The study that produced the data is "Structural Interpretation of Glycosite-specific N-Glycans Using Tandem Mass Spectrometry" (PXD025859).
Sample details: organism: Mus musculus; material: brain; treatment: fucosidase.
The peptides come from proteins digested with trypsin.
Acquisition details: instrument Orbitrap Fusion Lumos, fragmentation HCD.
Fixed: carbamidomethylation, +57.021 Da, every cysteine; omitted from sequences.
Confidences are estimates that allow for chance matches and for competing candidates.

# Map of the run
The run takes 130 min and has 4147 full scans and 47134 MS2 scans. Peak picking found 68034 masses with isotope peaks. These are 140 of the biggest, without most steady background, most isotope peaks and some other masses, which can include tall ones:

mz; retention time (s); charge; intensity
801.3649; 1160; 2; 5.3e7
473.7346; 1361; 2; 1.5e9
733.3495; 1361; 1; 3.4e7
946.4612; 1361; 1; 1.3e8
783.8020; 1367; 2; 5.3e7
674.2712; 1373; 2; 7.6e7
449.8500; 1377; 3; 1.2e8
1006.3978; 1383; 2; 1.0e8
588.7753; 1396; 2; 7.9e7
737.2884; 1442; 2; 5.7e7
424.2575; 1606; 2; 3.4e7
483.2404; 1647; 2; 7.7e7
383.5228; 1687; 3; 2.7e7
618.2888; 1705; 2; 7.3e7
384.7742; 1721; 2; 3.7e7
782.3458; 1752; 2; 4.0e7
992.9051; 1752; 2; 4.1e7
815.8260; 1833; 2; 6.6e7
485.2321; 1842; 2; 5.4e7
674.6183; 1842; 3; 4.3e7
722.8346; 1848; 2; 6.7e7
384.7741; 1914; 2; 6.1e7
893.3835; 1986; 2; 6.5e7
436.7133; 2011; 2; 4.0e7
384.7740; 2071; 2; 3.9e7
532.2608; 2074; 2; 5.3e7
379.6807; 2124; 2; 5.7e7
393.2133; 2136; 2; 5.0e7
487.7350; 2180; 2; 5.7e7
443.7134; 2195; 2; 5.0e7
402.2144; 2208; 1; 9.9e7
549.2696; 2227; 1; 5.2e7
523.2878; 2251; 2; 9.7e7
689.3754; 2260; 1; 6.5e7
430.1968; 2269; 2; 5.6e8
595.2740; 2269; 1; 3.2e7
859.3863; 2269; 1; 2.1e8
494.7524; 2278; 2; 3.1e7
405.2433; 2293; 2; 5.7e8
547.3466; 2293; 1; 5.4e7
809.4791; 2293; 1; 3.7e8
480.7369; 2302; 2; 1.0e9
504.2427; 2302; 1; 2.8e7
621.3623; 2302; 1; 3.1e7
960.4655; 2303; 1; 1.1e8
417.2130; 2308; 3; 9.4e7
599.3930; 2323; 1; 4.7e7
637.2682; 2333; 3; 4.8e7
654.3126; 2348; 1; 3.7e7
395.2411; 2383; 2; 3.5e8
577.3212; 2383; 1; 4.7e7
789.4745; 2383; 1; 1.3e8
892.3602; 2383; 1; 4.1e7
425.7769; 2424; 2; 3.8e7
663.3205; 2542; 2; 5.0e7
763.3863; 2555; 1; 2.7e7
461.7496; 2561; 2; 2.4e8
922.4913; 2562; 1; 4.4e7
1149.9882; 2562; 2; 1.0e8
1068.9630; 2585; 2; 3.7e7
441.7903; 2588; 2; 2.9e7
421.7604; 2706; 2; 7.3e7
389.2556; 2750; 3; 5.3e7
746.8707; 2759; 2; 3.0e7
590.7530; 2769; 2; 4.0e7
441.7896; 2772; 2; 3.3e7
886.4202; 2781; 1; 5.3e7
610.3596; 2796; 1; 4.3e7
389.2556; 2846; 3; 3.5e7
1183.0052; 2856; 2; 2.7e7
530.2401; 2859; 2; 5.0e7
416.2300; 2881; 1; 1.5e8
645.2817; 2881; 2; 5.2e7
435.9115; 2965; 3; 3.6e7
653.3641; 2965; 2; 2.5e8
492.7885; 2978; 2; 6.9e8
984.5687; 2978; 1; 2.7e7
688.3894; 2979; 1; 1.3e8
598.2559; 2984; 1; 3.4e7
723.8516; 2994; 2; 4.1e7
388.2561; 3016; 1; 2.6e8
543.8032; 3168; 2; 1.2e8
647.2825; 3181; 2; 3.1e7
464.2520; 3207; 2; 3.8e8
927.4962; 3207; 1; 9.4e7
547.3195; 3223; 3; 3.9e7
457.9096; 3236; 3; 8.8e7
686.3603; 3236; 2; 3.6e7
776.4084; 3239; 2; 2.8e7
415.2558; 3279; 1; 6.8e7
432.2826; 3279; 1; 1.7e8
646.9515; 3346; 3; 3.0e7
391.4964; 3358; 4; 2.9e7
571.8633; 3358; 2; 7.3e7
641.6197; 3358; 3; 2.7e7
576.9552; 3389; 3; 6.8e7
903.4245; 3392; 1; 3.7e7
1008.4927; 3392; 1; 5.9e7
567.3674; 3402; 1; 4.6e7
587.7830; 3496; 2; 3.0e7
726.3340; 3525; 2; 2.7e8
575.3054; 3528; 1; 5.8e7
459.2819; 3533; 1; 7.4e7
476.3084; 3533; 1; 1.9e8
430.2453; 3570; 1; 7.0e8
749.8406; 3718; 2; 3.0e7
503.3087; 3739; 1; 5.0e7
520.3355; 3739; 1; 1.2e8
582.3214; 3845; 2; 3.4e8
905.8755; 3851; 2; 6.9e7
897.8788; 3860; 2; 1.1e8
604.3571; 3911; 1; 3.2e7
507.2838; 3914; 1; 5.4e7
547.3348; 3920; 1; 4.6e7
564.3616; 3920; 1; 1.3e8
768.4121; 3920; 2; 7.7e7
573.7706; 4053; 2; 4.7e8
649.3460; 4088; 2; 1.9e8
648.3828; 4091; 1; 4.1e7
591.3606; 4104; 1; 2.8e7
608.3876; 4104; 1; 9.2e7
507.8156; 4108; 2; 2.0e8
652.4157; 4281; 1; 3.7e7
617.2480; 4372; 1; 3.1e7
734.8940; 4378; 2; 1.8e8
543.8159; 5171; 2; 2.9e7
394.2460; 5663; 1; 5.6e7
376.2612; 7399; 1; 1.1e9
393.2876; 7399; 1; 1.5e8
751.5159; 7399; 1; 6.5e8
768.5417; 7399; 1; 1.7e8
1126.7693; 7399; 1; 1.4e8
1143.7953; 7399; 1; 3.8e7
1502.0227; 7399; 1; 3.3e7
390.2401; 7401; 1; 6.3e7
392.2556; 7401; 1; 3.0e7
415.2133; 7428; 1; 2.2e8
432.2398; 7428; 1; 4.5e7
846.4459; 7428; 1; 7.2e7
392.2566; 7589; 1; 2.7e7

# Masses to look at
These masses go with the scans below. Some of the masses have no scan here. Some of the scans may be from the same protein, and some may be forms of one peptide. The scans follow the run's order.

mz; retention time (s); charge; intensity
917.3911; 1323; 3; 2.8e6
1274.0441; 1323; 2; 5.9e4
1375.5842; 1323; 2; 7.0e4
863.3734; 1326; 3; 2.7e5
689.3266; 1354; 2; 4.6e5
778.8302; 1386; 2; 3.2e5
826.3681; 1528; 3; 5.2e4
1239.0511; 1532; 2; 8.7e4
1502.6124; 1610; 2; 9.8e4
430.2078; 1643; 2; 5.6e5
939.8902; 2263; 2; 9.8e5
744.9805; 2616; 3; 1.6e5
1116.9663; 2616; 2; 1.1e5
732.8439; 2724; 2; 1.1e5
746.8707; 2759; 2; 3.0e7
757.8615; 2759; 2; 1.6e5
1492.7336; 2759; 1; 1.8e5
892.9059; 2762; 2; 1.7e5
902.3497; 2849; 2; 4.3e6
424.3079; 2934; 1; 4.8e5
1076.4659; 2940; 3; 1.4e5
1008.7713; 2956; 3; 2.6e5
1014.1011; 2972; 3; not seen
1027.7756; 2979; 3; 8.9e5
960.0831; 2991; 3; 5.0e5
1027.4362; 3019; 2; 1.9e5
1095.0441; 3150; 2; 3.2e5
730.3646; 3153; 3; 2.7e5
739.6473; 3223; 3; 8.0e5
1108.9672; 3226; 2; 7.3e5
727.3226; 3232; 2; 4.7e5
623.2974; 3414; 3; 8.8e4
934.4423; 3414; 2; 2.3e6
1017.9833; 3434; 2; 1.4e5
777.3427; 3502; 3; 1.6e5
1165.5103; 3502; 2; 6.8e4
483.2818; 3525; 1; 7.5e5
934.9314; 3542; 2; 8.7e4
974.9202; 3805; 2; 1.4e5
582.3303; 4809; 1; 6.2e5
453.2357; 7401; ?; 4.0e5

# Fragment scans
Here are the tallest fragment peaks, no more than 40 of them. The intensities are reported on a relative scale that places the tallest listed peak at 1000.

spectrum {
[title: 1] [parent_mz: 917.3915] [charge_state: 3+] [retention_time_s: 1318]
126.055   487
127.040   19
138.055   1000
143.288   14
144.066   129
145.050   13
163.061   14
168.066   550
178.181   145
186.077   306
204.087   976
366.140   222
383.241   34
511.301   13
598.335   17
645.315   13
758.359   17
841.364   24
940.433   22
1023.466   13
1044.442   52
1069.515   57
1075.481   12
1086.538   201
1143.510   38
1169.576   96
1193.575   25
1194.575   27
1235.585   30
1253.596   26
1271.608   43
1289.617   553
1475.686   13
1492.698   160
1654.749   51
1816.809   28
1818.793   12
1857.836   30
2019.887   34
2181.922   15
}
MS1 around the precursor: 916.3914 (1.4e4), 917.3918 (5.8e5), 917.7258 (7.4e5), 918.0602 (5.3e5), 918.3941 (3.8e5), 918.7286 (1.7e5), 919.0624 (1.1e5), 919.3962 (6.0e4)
Marked peaks: 138.055 = HexNAc fragment, 144.066 = HexNAc fragment, 168.066 = HexNAc-2H2O, 186.077 = HexNAc-H2O, 204.087 = HexNAc, 366.140 = HexHexNAc, 383.241 = y3, 511.301 = y5, 598.335 = y6, 645.315 = Y1^2+, 758.359 = y7, 841.364 = b8, 940.433 = b9, 1086.538 = Y0, 1289.617 = Y1, 1492.698 = Y2, 1654.749 = Y3, 1816.809 = Y4
Putative peptide: TLN[Glycan:HexNAc5Hex4]CSGAHVK
Reliability: 90%

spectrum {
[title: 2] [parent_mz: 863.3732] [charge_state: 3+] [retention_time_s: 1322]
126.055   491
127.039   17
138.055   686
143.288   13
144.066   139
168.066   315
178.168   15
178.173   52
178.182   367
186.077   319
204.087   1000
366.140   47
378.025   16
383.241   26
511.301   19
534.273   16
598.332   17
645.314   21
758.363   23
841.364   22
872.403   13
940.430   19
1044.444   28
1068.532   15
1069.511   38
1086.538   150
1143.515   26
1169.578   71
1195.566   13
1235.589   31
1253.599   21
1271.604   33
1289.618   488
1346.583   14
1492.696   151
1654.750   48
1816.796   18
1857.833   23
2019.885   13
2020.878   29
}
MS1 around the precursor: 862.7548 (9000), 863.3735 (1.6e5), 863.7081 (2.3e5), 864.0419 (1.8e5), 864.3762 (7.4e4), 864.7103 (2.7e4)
Marked peaks: 138.055 = HexNAc fragment, 144.066 = HexNAc fragment, 168.066 = HexNAc-2H2O, 186.077 = HexNAc-H2O, 204.087 = HexNAc, 366.140 = HexHexNAc, 383.241 = y3, 511.301 = y5, 598.332 = y6, 645.314 = Y1^2+, 758.363 = y7, 841.364 = b8, 872.403 = y8, 940.430 = b9, 1086.538 = Y0, 1289.618 = Y1, 1492.696 = Y2, 1654.750 = Y3, 1816.796 = Y4
Putative peptide: TLN[Glycan:HexNAc5Hex3]CSGAHVK
Reliability: 90%

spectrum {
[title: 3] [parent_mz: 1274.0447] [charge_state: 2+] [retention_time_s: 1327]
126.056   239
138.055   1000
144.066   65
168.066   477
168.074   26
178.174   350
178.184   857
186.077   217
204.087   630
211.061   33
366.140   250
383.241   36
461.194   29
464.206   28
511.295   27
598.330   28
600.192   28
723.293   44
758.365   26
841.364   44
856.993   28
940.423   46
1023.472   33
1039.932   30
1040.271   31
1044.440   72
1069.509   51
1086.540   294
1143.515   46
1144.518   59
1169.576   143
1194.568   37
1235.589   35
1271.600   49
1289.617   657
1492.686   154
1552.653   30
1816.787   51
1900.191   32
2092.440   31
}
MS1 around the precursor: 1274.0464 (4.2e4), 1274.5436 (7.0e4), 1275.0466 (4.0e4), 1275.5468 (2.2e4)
Marked peaks: 138.055 = HexNAc fragment, 144.066 = HexNAc fragment, 168.066 = HexNAc-2H2O, 186.077 = HexNAc-H2O, 204.087 = HexNAc, 366.140 = HexHexNAc, 383.241 = y3, 511.295 = y5, 598.330 = y6, 758.365 = y7, 841.364 = b8, 940.423 = b9, 1086.540 = Y0, 1289.617 = Y1, 1492.686 = Y2, 1816.787 = Y4
Putative peptide: TLN[Glycan:HexNAc4Hex4]CSGAHVK
Reliability: 90%

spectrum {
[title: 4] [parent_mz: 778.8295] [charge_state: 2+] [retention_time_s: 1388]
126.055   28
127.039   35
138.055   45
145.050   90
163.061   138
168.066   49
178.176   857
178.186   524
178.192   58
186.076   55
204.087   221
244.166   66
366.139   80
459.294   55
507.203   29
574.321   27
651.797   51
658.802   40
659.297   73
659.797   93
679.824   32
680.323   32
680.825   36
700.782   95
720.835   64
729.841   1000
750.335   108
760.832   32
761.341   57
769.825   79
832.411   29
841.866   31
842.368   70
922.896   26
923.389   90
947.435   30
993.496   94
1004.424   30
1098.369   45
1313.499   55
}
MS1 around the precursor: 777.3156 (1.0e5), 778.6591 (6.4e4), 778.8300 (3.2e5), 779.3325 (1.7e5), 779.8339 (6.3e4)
Marked peaks: 244.166 = y2, 459.294 = y4, 574.321 = y5, 651.797 = y12-H3PO4^2+, 700.782 = y12^2+, 729.841 = p-H3PO4^2+, 769.825 = p-H2O^2+, 832.411 = y7, 947.435 = y8, 1098.369 = b10, 1313.499 = b12
Putative peptide: GVTGS[Phospho]QDEEDSKPK
Reliability: 40%
Close rivals: GVT[Phospho]GSQDEEDSKPK (confidence 30%)
The peaks do not settle the modification site.

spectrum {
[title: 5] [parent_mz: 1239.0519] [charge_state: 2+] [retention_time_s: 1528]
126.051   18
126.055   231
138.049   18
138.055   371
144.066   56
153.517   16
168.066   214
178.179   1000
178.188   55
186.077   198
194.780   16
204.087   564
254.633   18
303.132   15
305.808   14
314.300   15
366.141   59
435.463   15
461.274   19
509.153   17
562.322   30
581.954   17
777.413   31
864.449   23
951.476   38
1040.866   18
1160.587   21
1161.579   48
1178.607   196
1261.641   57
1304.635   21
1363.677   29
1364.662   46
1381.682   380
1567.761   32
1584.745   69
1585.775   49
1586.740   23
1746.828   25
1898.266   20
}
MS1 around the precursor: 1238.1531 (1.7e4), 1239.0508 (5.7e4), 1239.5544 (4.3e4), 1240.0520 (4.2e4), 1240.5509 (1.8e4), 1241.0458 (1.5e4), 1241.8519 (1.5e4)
Marked peaks: 138.055 = HexNAc fragment, 144.066 = HexNAc fragment, 168.066 = HexNAc-2H2O, 186.077 = HexNAc-H2O, 204.087 = HexNAc, 303.132 = internal SSQ, 366.141 = HexHexNAc, 461.274 = y4, 562.322 = y5, 777.413 = y7, 864.449 = y8, 951.476 = y9, 1178.607 = Y0, 1381.682 = Y1, 1746.828 = Y3
Putative peptide: LNSSSQTNSLK plus an N-glycan near 1298 Da; its composition is open
Reliability: 90%

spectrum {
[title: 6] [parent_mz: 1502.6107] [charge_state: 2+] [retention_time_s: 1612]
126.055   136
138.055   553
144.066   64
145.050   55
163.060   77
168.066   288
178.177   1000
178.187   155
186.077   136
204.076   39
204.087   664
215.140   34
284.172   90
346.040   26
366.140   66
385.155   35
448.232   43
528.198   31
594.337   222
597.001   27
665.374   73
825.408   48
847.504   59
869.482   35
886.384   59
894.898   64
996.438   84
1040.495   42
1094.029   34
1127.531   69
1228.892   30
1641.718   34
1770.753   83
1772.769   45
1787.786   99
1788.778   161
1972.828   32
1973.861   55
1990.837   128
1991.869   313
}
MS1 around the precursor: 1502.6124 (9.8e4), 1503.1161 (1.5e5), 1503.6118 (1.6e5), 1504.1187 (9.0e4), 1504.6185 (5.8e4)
Marked peaks: none
Putative peptide: none found

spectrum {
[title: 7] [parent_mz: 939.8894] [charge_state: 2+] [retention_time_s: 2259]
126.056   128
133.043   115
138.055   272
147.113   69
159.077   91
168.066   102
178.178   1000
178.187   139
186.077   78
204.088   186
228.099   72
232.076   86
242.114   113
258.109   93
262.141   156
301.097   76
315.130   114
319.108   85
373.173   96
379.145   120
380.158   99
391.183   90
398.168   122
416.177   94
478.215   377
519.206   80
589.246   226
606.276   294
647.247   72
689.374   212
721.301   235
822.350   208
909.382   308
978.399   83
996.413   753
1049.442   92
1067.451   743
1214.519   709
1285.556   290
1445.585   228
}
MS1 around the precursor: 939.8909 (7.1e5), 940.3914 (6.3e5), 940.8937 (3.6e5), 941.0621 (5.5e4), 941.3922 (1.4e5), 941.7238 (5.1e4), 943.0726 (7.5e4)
Marked peaks: 133.043 = imm. C(cam), 147.113 = y1, 159.077 = internal TG, 232.076 = internal CA, 258.109 = b3-H2O, 262.141 = y2, 301.097 = internal GTC-H2O, 315.130 = b4-H2O, 319.108 = internal GTC, 373.173 = y3-H2O, 379.145 = internal CAF, 391.183 = y3, 416.177 = b5-H2O, 478.215 = y4, 589.246 = y5-NH3, 606.276 = y5, 647.247 = b7-H2O, 721.301 = y6, 822.350 = y7, 909.382 = y8, 978.399 = y9-H2O, 996.413 = y9, 1049.442 = y10-H2O, 1067.451 = y10, 1214.519 = y11, 1285.556 = y12, 1445.585 = y13
Putative peptide: SSTGTCAFASSTDQSEDK
Reliability: 99%

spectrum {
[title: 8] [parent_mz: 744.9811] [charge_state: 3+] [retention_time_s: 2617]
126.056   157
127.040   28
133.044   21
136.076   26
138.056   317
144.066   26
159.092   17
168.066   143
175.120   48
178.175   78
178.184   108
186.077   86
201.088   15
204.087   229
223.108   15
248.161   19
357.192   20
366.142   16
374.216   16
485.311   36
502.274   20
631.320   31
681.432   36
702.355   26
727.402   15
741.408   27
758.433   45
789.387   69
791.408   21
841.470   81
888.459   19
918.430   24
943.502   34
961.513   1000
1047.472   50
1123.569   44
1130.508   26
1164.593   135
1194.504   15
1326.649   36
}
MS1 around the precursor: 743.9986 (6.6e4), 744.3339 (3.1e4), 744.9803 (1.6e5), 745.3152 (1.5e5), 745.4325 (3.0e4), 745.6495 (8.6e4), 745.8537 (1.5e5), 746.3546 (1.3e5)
Marked peaks: 133.044 = imm. C(cam), 136.076 = imm. Y, 175.120 = y1, 223.108 = a2, 357.192 = y3-NH3, 374.216 = y3, 502.274 = y4, 631.320 = y5, 702.355 = y6, 789.387 = y7, 918.430 = y8, 1047.472 = y9, 1130.508 = y10-CH4SO, 1194.504 = y10
Putative peptide: YSCGDQNTLM[Oxidation]EESAEQAQR
Reliability: 90%

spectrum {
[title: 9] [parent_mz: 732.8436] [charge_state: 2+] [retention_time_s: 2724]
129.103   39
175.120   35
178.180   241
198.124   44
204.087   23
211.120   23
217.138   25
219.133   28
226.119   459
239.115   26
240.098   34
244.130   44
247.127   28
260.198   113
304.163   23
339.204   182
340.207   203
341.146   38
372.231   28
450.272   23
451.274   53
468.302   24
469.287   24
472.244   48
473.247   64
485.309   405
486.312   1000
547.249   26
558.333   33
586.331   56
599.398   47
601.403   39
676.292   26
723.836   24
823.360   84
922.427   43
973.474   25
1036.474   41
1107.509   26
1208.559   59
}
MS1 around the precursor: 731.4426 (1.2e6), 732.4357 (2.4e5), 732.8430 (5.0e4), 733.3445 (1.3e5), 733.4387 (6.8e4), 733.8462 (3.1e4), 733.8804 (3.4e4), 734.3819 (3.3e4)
Marked peaks: 175.120 = y1, 239.115 = b2-H2O, 240.098 = b2-NH3, 304.163 = y2, 341.146 = b3-NH3, 547.249 = y4, 676.292 = y5, 723.836 = p-H2O^2+, 823.360 = y6, 922.427 = y7, 1036.474 = y8, 1107.509 = y9, 1208.559 = y10
Putative peptide: QQTANVFENEER
Reliability: 90%

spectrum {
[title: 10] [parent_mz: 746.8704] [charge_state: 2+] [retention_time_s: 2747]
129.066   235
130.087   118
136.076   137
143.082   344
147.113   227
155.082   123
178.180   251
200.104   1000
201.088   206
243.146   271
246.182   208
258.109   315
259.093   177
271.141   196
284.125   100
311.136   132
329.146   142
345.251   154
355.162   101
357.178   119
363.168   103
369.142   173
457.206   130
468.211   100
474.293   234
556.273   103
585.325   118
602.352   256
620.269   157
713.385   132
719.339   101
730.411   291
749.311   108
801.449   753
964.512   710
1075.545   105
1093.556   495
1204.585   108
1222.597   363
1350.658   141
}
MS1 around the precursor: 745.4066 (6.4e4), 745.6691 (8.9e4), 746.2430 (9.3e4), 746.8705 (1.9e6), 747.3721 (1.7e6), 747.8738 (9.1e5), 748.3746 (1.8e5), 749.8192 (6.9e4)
Marked peaks: 129.066 = internal AG, 130.087 = y1-NH3, 136.076 = imm. Y, 143.082 = b2, 147.113 = y1, 200.104 = b3, 201.088 = internal AE, 243.146 = a4, 246.182 = y2, 258.109 = internal QE, 259.093 = internal EE, 271.141 = b4, 329.146 = internal AGAE, 345.251 = y3, 357.178 = internal QEV, 363.168 = internal YAQ, 457.206 = internal AQQE, 474.293 = y4, 585.325 = y5-NH3, 602.352 = y5, 713.385 = y6-NH3, 730.411 = y6, 801.449 = y7, 964.512 = y8, 1075.545 = y9-H2O, 1093.556 = y9, 1204.585 = y10-H2O, 1222.597 = y10, 1350.658 = y12
Putative peptide: AAGAEEYAQQEVVK
Reliability: 99%

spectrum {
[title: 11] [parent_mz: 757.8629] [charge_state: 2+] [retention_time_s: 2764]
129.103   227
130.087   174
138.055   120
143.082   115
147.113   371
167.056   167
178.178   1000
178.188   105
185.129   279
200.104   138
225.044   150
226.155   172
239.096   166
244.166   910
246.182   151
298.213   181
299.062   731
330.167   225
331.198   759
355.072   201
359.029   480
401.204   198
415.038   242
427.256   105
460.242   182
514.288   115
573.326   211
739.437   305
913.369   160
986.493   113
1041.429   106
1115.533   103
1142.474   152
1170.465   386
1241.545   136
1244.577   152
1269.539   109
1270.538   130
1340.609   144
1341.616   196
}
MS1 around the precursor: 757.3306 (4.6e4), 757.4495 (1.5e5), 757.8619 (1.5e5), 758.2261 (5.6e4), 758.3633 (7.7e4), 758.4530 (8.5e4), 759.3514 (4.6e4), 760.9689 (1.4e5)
Against scan 10, the neutral mass is about 21.98 Da heavier. Recurring here: scan 10's b2, b3, y1 and y2. Shifted by that mass: scan 10's y9 to 1115.533, y10 to 1244.577.
Marked peaks: 129.103 = y1-H2O, 130.087 = y1-NH3, 143.082 = b2, 147.113 = y1, 200.104 = b3, 246.182 = y2, 913.369 = b9, 1041.429 = b10, 1115.533 = y9, 1142.474 = a11, 1170.465 = b11, 1241.545 = a12, 1244.577 = y10, 1269.539 = b12, 1270.538 = b12 M+1
Putative peptide: AAGAEEYAQQEVVK with a sodium ion in place of a proton (+21.982 Da); the site is not settled
Reliability: 90%

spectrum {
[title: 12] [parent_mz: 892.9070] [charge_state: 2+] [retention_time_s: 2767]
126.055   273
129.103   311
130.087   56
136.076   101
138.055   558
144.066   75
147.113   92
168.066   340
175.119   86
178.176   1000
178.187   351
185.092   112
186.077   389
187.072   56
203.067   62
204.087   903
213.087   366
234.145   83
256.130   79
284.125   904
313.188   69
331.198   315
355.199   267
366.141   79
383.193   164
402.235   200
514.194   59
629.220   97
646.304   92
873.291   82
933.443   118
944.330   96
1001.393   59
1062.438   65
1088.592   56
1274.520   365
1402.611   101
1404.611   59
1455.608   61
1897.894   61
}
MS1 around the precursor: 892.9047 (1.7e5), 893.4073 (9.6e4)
Marked peaks: 129.103 = y1-H2O, 130.087 = y1-NH3, 147.113 = y1, 185.092 = a2, 213.087 = b2, 234.145 = y2, 256.130 = a3, 284.125 = b3, 313.188 = y3-H2O, 331.198 = y3, 355.199 = a4, 383.193 = b4, 402.235 = y4, 514.194 = internal PDDW, 629.220 = internal PDDWD, 646.304 = y6, 1062.438 = y9, 1274.520 = y11, 1402.611 = y12
Putative peptide: PDAVKPDDWDEDAPSK
Reliability: 99%

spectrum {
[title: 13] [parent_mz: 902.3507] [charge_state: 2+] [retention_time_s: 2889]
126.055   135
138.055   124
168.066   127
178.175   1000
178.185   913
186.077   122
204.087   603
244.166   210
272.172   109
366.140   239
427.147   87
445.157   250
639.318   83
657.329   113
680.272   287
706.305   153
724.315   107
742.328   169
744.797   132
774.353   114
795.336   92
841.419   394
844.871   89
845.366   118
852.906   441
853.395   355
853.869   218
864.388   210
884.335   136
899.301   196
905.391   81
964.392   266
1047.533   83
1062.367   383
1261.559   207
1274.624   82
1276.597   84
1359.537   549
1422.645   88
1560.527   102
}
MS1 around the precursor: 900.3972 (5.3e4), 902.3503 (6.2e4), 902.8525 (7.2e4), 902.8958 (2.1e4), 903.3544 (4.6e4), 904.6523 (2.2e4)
Marked peaks: 244.166 = y2, 427.147 = b4-H2O, 445.157 = b4, 680.272 = y11^2+, 724.315 = b7-H2O, 742.328 = b7, 744.797 = y12^2+, 899.301 = y7, 905.391 = b8, 964.392 = y8-H3PO4, 1062.367 = y8, 1261.559 = y11-H3PO4, 1359.537 = y11, 1560.527 = b13
Putative peptide: EGEEPTVYS[Phospho]DDEEPK
Reliability: 65%

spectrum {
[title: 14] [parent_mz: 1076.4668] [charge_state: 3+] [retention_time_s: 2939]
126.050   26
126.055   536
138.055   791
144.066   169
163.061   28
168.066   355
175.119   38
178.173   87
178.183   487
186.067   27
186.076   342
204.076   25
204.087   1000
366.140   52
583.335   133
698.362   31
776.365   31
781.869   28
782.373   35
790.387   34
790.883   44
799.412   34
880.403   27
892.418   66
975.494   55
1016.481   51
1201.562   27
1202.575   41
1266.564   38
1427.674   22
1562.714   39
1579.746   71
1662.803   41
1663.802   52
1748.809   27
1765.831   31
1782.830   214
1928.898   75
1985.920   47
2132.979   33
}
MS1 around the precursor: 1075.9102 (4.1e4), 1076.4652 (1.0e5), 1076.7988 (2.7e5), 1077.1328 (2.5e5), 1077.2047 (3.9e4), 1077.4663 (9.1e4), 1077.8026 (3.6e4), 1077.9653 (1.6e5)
Marked peaks: 138.055 = HexNAc fragment, 144.066 = HexNAc fragment, 168.066 = HexNAc-2H2O, 175.119 = y1, 186.076 = HexNAc-H2O, 204.087 = HexNAc, 366.140 = HexHexNAc, 583.335 = y5, 698.362 = y6, 782.373 = y7-NH3, 790.387 = Y0^2+, 790.883 = Y0^2+ M+1, 799.412 = y7, 1579.746 = Y0, 1782.830 = Y1, 1928.898 = Y1+Fuc, 1985.920 = Y2
Putative peptide: IQDFNYTDHTLGR with an N-glycan of about 1648 Da, composition not settled
Reliability: 90%

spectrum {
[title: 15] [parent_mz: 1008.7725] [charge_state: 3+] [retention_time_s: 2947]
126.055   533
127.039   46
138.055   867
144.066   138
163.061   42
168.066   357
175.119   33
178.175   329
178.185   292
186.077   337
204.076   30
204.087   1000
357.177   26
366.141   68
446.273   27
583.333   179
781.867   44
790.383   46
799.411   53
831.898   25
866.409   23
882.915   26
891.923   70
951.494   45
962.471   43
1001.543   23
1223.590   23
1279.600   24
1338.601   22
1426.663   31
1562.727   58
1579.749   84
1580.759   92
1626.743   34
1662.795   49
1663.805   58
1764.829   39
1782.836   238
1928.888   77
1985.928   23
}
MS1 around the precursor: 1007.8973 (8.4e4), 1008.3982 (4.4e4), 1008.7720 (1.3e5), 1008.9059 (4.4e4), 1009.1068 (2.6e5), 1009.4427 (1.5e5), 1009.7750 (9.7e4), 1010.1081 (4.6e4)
Marked peaks: 138.055 = HexNAc fragment, 144.066 = HexNAc fragment, 168.066 = HexNAc-2H2O, 175.119 = y1, 186.077 = HexNAc-H2O, 204.087 = HexNAc, 357.177 = b3, 366.141 = HexHexNAc, 446.273 = y4, 583.333 = y5, 790.383 = Y0^2+, 799.411 = y7, 891.923 = Y1^2+, 962.471 = y8, 1223.590 = y10, 1338.601 = y11, 1579.749 = Y0, 1580.759 = Y0 M+1, 1782.836 = Y1, 1928.888 = Y1+Fuc, 1985.928 = Y2
Putative peptide: IQDFN[Glycan:HexNAc4Hex3Fuc1]YTDHTLGR
Reliability: 90%

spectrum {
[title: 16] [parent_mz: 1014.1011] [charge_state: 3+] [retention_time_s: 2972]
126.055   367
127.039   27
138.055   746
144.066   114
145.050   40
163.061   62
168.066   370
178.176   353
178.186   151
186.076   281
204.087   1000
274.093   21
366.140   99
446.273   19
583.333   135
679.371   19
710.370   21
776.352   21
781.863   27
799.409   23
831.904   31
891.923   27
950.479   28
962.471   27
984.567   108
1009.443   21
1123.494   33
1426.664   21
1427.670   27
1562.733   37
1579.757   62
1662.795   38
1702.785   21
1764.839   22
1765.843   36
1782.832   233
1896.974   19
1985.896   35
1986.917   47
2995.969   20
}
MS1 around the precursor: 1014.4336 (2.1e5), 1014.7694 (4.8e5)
Marked peaks: 138.055 = HexNAc fragment, 144.066 = HexNAc fragment, 168.066 = HexNAc-2H2O, 186.076 = HexNAc-H2O, 204.087 = HexNAc, 366.140 = HexHexNAc, 446.273 = y4, 583.333 = y5, 799.409 = y7, 891.923 = Y1^2+, 962.471 = y8, 1579.757 = Y0, 1782.832 = Y1, 1985.896 = Y2
Putative peptide: IQDFN[Glycan:HexNAc4Hex4]YTDHTLGR
Reliability: 90%

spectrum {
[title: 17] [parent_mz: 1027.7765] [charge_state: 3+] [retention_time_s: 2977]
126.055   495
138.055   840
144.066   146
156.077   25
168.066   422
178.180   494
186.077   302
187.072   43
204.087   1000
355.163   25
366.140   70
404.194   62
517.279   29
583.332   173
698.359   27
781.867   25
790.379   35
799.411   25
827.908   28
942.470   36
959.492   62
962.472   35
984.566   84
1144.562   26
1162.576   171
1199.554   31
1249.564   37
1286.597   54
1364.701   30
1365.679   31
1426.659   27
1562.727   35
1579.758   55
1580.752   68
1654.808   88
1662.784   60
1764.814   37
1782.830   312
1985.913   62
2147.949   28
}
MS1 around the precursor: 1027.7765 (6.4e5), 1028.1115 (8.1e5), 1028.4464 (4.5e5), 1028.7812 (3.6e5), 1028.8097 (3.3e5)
Marked peaks: 138.055 = HexNAc fragment, 144.066 = HexNAc fragment, 168.066 = HexNAc-2H2O, 186.077 = HexNAc-H2O, 204.087 = HexNAc, 366.140 = HexHexNAc, 583.332 = y5, 698.359 = y6, 790.379 = Y0^2+, 799.411 = y7, 962.472 = y8, 1579.758 = Y0, 1580.752 = Y0 M+1, 1782.830 = Y1, 1985.913 = Y2, 2147.949 = Y3
Putative peptide: IQDFN[Glycan:HexNAc5Hex3]YTDHTLGR
Reliability: 90%

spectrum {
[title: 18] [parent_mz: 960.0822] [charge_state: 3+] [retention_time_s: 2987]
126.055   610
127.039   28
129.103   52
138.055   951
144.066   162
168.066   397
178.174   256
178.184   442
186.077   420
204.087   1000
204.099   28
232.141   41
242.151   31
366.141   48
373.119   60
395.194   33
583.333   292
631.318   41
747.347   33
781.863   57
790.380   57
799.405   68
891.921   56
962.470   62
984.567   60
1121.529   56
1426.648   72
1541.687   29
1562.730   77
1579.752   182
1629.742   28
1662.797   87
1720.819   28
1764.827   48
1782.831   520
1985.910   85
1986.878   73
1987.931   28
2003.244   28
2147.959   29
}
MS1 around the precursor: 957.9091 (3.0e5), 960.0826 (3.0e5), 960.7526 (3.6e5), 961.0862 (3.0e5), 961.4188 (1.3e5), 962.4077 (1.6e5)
Marked peaks: 138.055 = HexNAc fragment, 144.066 = HexNAc fragment, 168.066 = HexNAc-2H2O, 186.077 = HexNAc-H2O, 204.087 = HexNAc, 232.141 = y2, 242.151 = b2, 366.141 = HexHexNAc, 583.333 = y5, 790.380 = Y0^2+, 799.405 = y7, 891.921 = Y1^2+, 962.470 = y8, 1579.752 = Y0, 1782.831 = Y1, 1985.910 = Y2, 2147.959 = Y3
Putative peptide: IQDFN[Glycan:HexNAc4Hex3]YTDHTLGR
Reliability: 90%

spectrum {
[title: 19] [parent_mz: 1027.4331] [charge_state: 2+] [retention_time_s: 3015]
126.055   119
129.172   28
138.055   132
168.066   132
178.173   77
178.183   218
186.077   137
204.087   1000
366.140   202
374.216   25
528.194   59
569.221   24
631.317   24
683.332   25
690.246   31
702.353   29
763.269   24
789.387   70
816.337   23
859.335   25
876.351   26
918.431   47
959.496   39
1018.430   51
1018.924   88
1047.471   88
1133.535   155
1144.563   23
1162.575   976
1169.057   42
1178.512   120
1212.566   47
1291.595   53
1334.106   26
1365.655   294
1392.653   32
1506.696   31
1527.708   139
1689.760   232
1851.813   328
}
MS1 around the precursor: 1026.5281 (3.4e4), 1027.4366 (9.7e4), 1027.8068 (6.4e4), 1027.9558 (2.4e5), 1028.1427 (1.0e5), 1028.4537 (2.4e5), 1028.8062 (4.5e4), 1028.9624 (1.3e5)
Compared with scan 8, this peptide measures about 179.07 Da lighter. Recurring here: that scan's y3, y5, y6, y7, y8 and y9.
Marked peaks: 374.216 = y3, 631.317 = y5, 702.353 = y6, 763.269 = b7, 789.387 = y7, 859.335 = b8-NH3, 876.351 = b8, 918.431 = y8, 1018.430 = p-H2O^2+, 1018.924 = p-NH3^2+, 1047.471 = y9, 1178.512 = y10, 1291.595 = y11, 1392.653 = y12, 1506.696 = y13
Putative peptide: SCGDQNTLMEESAEQAQR
Reliability: 90%

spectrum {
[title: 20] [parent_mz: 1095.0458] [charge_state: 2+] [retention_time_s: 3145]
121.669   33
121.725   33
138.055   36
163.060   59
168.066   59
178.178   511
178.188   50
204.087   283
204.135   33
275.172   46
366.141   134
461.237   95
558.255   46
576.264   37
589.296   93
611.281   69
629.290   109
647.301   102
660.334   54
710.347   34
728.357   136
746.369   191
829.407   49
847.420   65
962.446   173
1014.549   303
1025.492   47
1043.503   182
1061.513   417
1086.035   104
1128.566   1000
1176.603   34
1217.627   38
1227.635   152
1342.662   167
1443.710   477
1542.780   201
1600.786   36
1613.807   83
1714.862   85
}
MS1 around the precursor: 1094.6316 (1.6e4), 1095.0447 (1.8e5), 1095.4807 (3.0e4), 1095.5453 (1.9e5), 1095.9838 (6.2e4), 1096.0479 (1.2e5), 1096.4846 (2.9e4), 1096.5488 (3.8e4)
Marked peaks: 204.135 = y2, 275.172 = y3, 461.237 = y5, 558.255 = b7-H2O, 576.264 = b7, 589.296 = y7, 629.290 = b8-H2O, 647.301 = b8, 660.334 = y8, 728.357 = b9-H2O, 746.369 = b9, 829.407 = b10-H2O, 847.420 = b10, 962.446 = b11, 1043.503 = b12-H2O, 1061.513 = b12, 1086.035 = p-H2O^2+, 1128.566 = y13, 1227.635 = y14, 1342.662 = y15, 1443.710 = y16, 1542.780 = y17, 1600.786 = b18, 1613.807 = y18, 1714.862 = y19
Putative peptide: SGASTATAVTDVPSGNLAGAGEAGK
Reliability: 99%

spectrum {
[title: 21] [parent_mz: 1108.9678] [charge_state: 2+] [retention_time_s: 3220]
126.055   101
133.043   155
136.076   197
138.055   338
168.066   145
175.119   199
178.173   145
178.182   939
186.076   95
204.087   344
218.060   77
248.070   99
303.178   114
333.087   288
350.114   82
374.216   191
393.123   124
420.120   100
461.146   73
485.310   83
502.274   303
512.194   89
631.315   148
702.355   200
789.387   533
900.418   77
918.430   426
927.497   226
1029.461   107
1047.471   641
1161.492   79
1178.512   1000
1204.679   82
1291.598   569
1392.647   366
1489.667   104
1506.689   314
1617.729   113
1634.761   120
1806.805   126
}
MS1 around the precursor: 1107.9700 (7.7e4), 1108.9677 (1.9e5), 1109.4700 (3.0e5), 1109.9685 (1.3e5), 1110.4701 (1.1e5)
Compared with scan 8, this peptide measures about 16.00 Da lighter. The peaks in common include that scan's y1, y3, y4, y5, y6, y7, y8 and y9. Moved by the same mass: scan 8's y10 to 1178.512.
Marked peaks: 133.043 = imm. C(cam), 136.076 = imm. Y, 175.119 = y1, 218.060 = internal CG, 248.070 = internal SC, 303.178 = y2, 333.087 = internal CGD, 374.216 = y3, 393.123 = b3-H2O, 420.120 = internal SCGD, 461.146 = internal CGDQ, 502.274 = y4, 631.315 = y5, 702.355 = y6, 789.387 = y7, 900.418 = y8-H2O, 918.430 = y8, 1029.461 = y9-H2O, 1047.471 = y9, 1161.492 = y10-NH3, 1178.512 = y10, 1291.598 = y11, 1392.647 = y12, 1489.667 = y13-NH3, 1506.689 = y13, 1617.729 = y14-NH3, 1634.761 = y14, 1806.805 = y16
Putative peptide: YSCGDQNTLMEESAEQAQR
Reliability: 99%

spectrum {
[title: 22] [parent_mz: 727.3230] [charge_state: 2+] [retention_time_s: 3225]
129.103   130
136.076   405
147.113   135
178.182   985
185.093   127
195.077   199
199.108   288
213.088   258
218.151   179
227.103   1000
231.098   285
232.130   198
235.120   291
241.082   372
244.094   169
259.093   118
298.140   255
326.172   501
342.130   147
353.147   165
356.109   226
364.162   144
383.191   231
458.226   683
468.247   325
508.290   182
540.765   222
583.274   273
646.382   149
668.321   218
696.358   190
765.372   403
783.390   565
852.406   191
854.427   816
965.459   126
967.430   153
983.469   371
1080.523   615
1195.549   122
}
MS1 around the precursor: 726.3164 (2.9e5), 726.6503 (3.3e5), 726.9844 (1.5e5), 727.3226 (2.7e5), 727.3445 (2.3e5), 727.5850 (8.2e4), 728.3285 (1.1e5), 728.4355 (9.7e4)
Marked peaks: 129.103 = y1-H2O, 136.076 = imm. Y, 147.113 = y1, 185.093 = internal DP-CO, 199.108 = internal PE-CO, 213.088 = internal DP, 218.151 = y2, 227.103 = internal PE, 231.098 = a2, 241.082 = b2-H2O, 259.093 = b2, 298.140 = internal PEA, 342.130 = internal EDP, 356.109 = b3-H2O, 383.191 = y7-H2O^2+, 468.247 = y4, 540.765 = y10^2+, 583.274 = y5, 696.358 = y6, 765.372 = y7-H2O, 783.390 = y7, 854.427 = y8, 965.459 = y9-H2O, 983.469 = y9, 1080.523 = y10, 1195.549 = y11
Putative peptide: EEDPEASIDSYAK
Reliability: 99%
Looks chimeric with: ENVPHEPDYEDSPCLYGR (3+, m/z 726.32): 244.094 = b2, 508.290 = y4, 668.321 = y5, 852.406 = y7, 967.430 = y8

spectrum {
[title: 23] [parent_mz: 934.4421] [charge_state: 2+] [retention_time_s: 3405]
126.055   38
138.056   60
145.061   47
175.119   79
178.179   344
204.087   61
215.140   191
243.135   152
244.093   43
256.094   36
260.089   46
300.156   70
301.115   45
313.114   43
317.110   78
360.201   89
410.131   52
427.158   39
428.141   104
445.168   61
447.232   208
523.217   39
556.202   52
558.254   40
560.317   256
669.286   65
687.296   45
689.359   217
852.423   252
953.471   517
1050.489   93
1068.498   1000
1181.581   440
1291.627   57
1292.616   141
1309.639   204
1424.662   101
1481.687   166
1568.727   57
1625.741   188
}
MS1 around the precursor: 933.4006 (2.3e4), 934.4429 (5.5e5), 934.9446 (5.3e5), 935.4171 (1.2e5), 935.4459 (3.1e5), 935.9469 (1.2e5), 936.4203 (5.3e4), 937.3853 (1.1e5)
Marked peaks: 145.061 = internal GS, 175.119 = y1, 215.140 = a2, 243.135 = b2, 244.093 = internal DQ, 260.089 = internal SGD, 300.156 = b3, 301.115 = internal GDQ, 317.110 = internal GSGD, 360.201 = y4, 447.232 = y5, 560.317 = y6, 669.286 = b7-H2O, 687.296 = b7, 689.359 = y7, 852.423 = y8, 953.471 = y9, 1050.489 = y10-H2O, 1068.498 = y10, 1181.581 = y11, 1291.627 = y12-H2O, 1292.616 = y12-NH3, 1309.639 = y12, 1424.662 = y13, 1481.687 = y14, 1568.727 = y15, 1625.741 = y16
Putative peptide: IEGSGDQIDTYELSGGAR
Reliability: 99%

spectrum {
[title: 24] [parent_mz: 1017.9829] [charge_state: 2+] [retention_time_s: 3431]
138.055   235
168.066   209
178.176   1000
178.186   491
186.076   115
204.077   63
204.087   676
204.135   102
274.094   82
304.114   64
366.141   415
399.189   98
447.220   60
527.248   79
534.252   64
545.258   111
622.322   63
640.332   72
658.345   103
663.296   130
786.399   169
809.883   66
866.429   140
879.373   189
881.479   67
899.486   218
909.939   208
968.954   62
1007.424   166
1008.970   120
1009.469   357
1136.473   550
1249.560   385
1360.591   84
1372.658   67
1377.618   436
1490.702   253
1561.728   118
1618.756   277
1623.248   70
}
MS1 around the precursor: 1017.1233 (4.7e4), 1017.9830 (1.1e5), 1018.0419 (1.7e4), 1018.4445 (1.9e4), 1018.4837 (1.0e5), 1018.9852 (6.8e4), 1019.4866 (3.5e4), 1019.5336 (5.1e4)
Marked peaks: 204.135 = y2, 304.114 = b3, 399.189 = b4-H2O, 447.220 = y4, 527.248 = b6-H2O, 534.252 = y5, 545.258 = b6, 640.332 = b7-H2O, 658.345 = b7, 663.296 = y6, 786.399 = b8, 809.883 = y15^2+, 866.429 = y16^2+, 879.373 = y8, 881.479 = b9-H2O, 899.486 = b9, 909.939 = y17^2+, 1007.424 = y9, 1008.970 = p-H2O^2+, 1009.469 = p-NH3^2+, 1136.473 = y10, 1249.560 = y11, 1360.591 = y12-NH3, 1372.658 = b13, 1377.618 = y12, 1490.702 = y13, 1561.728 = y14, 1618.756 = y15
Putative peptide: SESIGALQIEQSEESDQGK
Reliability: 99%

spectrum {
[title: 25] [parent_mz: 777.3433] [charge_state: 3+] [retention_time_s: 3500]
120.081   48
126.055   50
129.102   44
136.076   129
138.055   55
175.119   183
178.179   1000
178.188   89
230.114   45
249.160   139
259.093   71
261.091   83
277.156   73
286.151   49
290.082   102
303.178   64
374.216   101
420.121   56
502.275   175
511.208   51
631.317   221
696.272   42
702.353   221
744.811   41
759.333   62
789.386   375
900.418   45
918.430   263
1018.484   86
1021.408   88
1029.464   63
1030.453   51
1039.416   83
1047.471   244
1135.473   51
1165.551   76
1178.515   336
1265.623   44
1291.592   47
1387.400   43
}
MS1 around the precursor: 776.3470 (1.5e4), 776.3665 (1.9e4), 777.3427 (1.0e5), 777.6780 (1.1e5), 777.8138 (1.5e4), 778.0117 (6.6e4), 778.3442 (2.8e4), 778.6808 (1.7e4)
Against scan 21, the neutral mass is about 113.09 Da heavier. Shared peaks include scan 21's y4, y5, y6, y7, y8, y9, y10 and y11.
Marked peaks: 136.076 = imm. Y, 175.119 = y1, 249.160 = a2, 259.093 = internal EE, 261.091 = internal ME, 277.156 = b2, 286.151 = y2-NH3, 303.178 = y2, 374.216 = y3, 420.121 = internal SCGD, 502.275 = y4, 631.317 = y5, 696.272 = b6, 702.353 = y6, 789.386 = y7, 900.418 = y8-H2O, 918.430 = y8, 1021.408 = b9-H2O, 1029.464 = y9-H2O, 1030.453 = y9-NH3, 1039.416 = b9, 1047.471 = y9, 1135.473 = b10-NH3, 1178.515 = y10, 1291.592 = y11
Putative peptide: LYSCGDQNTLMEESAEQAQR
Reliability: 99%

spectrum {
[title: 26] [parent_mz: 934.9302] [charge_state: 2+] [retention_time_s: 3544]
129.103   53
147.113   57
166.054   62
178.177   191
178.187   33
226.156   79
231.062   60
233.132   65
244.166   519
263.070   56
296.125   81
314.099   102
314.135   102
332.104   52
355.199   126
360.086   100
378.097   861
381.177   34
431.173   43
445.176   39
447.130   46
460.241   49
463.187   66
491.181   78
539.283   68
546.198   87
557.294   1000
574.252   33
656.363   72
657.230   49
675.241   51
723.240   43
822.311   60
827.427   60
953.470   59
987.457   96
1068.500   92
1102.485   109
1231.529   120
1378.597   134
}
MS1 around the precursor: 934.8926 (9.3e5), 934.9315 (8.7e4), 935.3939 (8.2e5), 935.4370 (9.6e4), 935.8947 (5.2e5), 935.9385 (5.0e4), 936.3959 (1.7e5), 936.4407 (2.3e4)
Marked peaks: 953.470 = y9, 1068.500 = y10
Putative peptide: IEGSGDQ[Deamidated]IDTYELSGGAR
Reliability: 45%
Close rivals: GPGRSSSSEHSGWPSEPK (confidence 15%); IEGSGDQIDTYELSGGAR via the M+1 peak (confidence 5%)

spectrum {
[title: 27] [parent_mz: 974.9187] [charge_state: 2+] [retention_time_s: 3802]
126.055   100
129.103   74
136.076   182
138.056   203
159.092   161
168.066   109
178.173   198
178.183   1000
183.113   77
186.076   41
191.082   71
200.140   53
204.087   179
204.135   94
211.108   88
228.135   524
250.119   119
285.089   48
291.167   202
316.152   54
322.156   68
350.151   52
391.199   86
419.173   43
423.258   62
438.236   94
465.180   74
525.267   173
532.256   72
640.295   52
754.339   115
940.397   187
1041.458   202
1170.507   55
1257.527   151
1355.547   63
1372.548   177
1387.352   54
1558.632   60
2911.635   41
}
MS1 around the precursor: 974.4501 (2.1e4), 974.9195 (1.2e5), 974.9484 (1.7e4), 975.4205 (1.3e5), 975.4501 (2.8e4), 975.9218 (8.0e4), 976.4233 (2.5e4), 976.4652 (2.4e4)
Marked peaks: 129.103 = y1-H2O, 136.076 = imm. Y, 159.092 = imm. W, 200.140 = a2, 204.135 = y2, 211.108 = b2-NH3, 228.135 = b2, 291.167 = y3, 322.156 = internal YW-CO, 350.151 = internal YW, 391.199 = b3, 438.236 = y4, 465.180 = internal YWD, 525.267 = y5, 640.295 = y6, 754.339 = y7, 940.397 = y9, 1041.458 = y10, 1257.527 = y12, 1372.548 = y13, 1558.632 = y14
Putative peptide: INYWDSETGENDSFSGK
Reliability: 99%

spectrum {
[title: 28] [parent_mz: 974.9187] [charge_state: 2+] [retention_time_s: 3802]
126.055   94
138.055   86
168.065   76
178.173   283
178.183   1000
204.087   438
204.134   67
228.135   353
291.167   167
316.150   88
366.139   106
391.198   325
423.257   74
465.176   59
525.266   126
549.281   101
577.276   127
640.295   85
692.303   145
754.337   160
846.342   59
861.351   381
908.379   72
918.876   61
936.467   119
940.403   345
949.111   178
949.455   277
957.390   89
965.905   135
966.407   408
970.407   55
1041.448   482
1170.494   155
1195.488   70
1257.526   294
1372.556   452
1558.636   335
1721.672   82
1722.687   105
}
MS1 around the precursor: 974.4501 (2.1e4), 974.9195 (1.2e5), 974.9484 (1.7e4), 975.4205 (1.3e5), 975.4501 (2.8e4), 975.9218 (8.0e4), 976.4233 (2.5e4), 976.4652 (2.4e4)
The same precursor as scan 27 and at about the same time. The peaks in common include that scan's y5, y6, y7, y9, y10, y12, y13 and y14.
Marked peaks: 204.134 = y2, 228.135 = b2, 291.167 = y3, 391.198 = b3, 465.176 = internal YWD, 525.266 = y5, 549.281 = a4, 577.276 = b4, 640.295 = y6, 692.303 = b5, 754.337 = y7, 861.351 = y15^2+, 908.379 = b7, 940.403 = y9, 965.905 = p-H2O^2+, 966.407 = p-NH3^2+, 1041.448 = y10, 1170.494 = y11, 1195.488 = b10, 1257.526 = y12, 1372.556 = y13, 1558.636 = y14
Putative peptide: INYWDSETGENDSFSGK
Reliability: 99%

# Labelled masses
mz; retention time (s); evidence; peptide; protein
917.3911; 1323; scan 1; TLN[Glycan:HexNAc5Hex4]CSGAHVK; Adam22
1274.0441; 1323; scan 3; TLN[Glycan:HexNAc4Hex4]CSGAHVK; Adam22
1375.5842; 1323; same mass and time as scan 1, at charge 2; TLN[Glycan:HexNAc5Hex4]CSGAHVK; Adam22
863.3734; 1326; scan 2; TLN[Glycan:HexNAc5Hex3]CSGAHVK; Adam22
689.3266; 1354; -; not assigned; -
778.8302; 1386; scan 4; GVTGS[Phospho]QDEEDSKPK (only a guess); Canx, if the peptide is right
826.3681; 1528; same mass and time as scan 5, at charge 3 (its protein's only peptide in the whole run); LNSSSQTNSLK with an N-glycan of about 1298 Da, composition not settled; Nptx1 (rests on one peptide)
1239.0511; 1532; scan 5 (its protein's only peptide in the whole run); LNSSSQTNSLK with an N-glycan of about 1298 Da, composition not settled; Nptx1 (rests on one peptide)
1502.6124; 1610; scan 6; not assigned; -
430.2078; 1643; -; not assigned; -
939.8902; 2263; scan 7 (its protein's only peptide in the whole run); SSTGTCAFASSTDQSEDK; Kctd12 (rests on one peptide)
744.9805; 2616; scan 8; YSCGDQNTLM[Oxidation]EESAEQAQR; Dnm1
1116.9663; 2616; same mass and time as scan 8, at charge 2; YSCGDQNTLM[Oxidation]EESAEQAQR; Dnm1
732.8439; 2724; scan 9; QQTANVFENEER; Napg
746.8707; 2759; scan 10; AAGAEEYAQQEVVK; Cnp
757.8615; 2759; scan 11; AAGAEEYAQQEVVK with a sodium ion in place of a proton (+21.982 Da); the site is not settled; Cnp
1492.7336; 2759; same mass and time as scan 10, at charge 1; AAGAEEYAQQEVVK; Cnp
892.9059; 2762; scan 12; PDAVKPDDWDEDAPSK; Canx
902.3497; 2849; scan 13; EGEEPTVYS[Phospho]DDEEPK (uncertain); Pgrmc1, if the peptide is right
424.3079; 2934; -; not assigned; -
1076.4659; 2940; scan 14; IQDFNYTDHTLGR with an N-glycan of about 1648 Da, composition not settled; Gabbr2
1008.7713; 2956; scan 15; IQDFN[Glycan:HexNAc4Hex3Fuc1]YTDHTLGR; Gabbr2
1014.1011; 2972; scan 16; IQDFN[Glycan:HexNAc4Hex4]YTDHTLGR; Gabbr2
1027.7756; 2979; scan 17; IQDFN[Glycan:HexNAc5Hex3]YTDHTLGR; Gabbr2
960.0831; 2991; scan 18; IQDFN[Glycan:HexNAc4Hex3]YTDHTLGR; Gabbr2
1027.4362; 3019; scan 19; SCGDQNTLMEESAEQAQR; Dnm1
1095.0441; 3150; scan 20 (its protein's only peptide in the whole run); SGASTATAVTDVPSGNLAGAGEAGK; Coro1b (rests on one peptide)
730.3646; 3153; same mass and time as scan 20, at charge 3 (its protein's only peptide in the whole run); SGASTATAVTDVPSGNLAGAGEAGK; Coro1b (rests on one peptide)
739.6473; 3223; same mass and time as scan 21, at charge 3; YSCGDQNTLMEESAEQAQR; Dnm1
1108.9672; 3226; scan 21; YSCGDQNTLMEESAEQAQR; Dnm1
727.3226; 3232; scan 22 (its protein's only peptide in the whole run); EEDPEASIDSYAK; Cpt1a (rests on one peptide)
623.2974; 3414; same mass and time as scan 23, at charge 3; IEGSGDQIDTYELSGGAR; Dnm1
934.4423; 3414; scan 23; IEGSGDQIDTYELSGGAR; Dnm1
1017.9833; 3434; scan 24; SESIGALQIEQSEESDQGK; a variant or close relative of Ptprd
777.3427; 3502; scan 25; LYSCGDQNTLMEESAEQAQR; Dnm1
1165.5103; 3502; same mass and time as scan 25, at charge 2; LYSCGDQNTLMEESAEQAQR; Dnm1
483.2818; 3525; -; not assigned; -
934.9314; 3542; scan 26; IEGSGDQ[Deamidated]IDTYELSGGAR (only a guess); Dnm1, if the peptide is right
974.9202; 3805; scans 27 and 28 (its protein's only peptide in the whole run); INYWDSETGENDSFSGK; Wdr1 (rests on one peptide)
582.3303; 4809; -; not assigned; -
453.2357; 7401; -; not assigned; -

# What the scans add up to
- Scans 8, 19, 21, 23 and 25: 4 peptides of Dynamin-1 (Dnm1, P39053). These scans cover residues 344-361 and 705-724 of its 867 residues. Scan 26 may belong here too.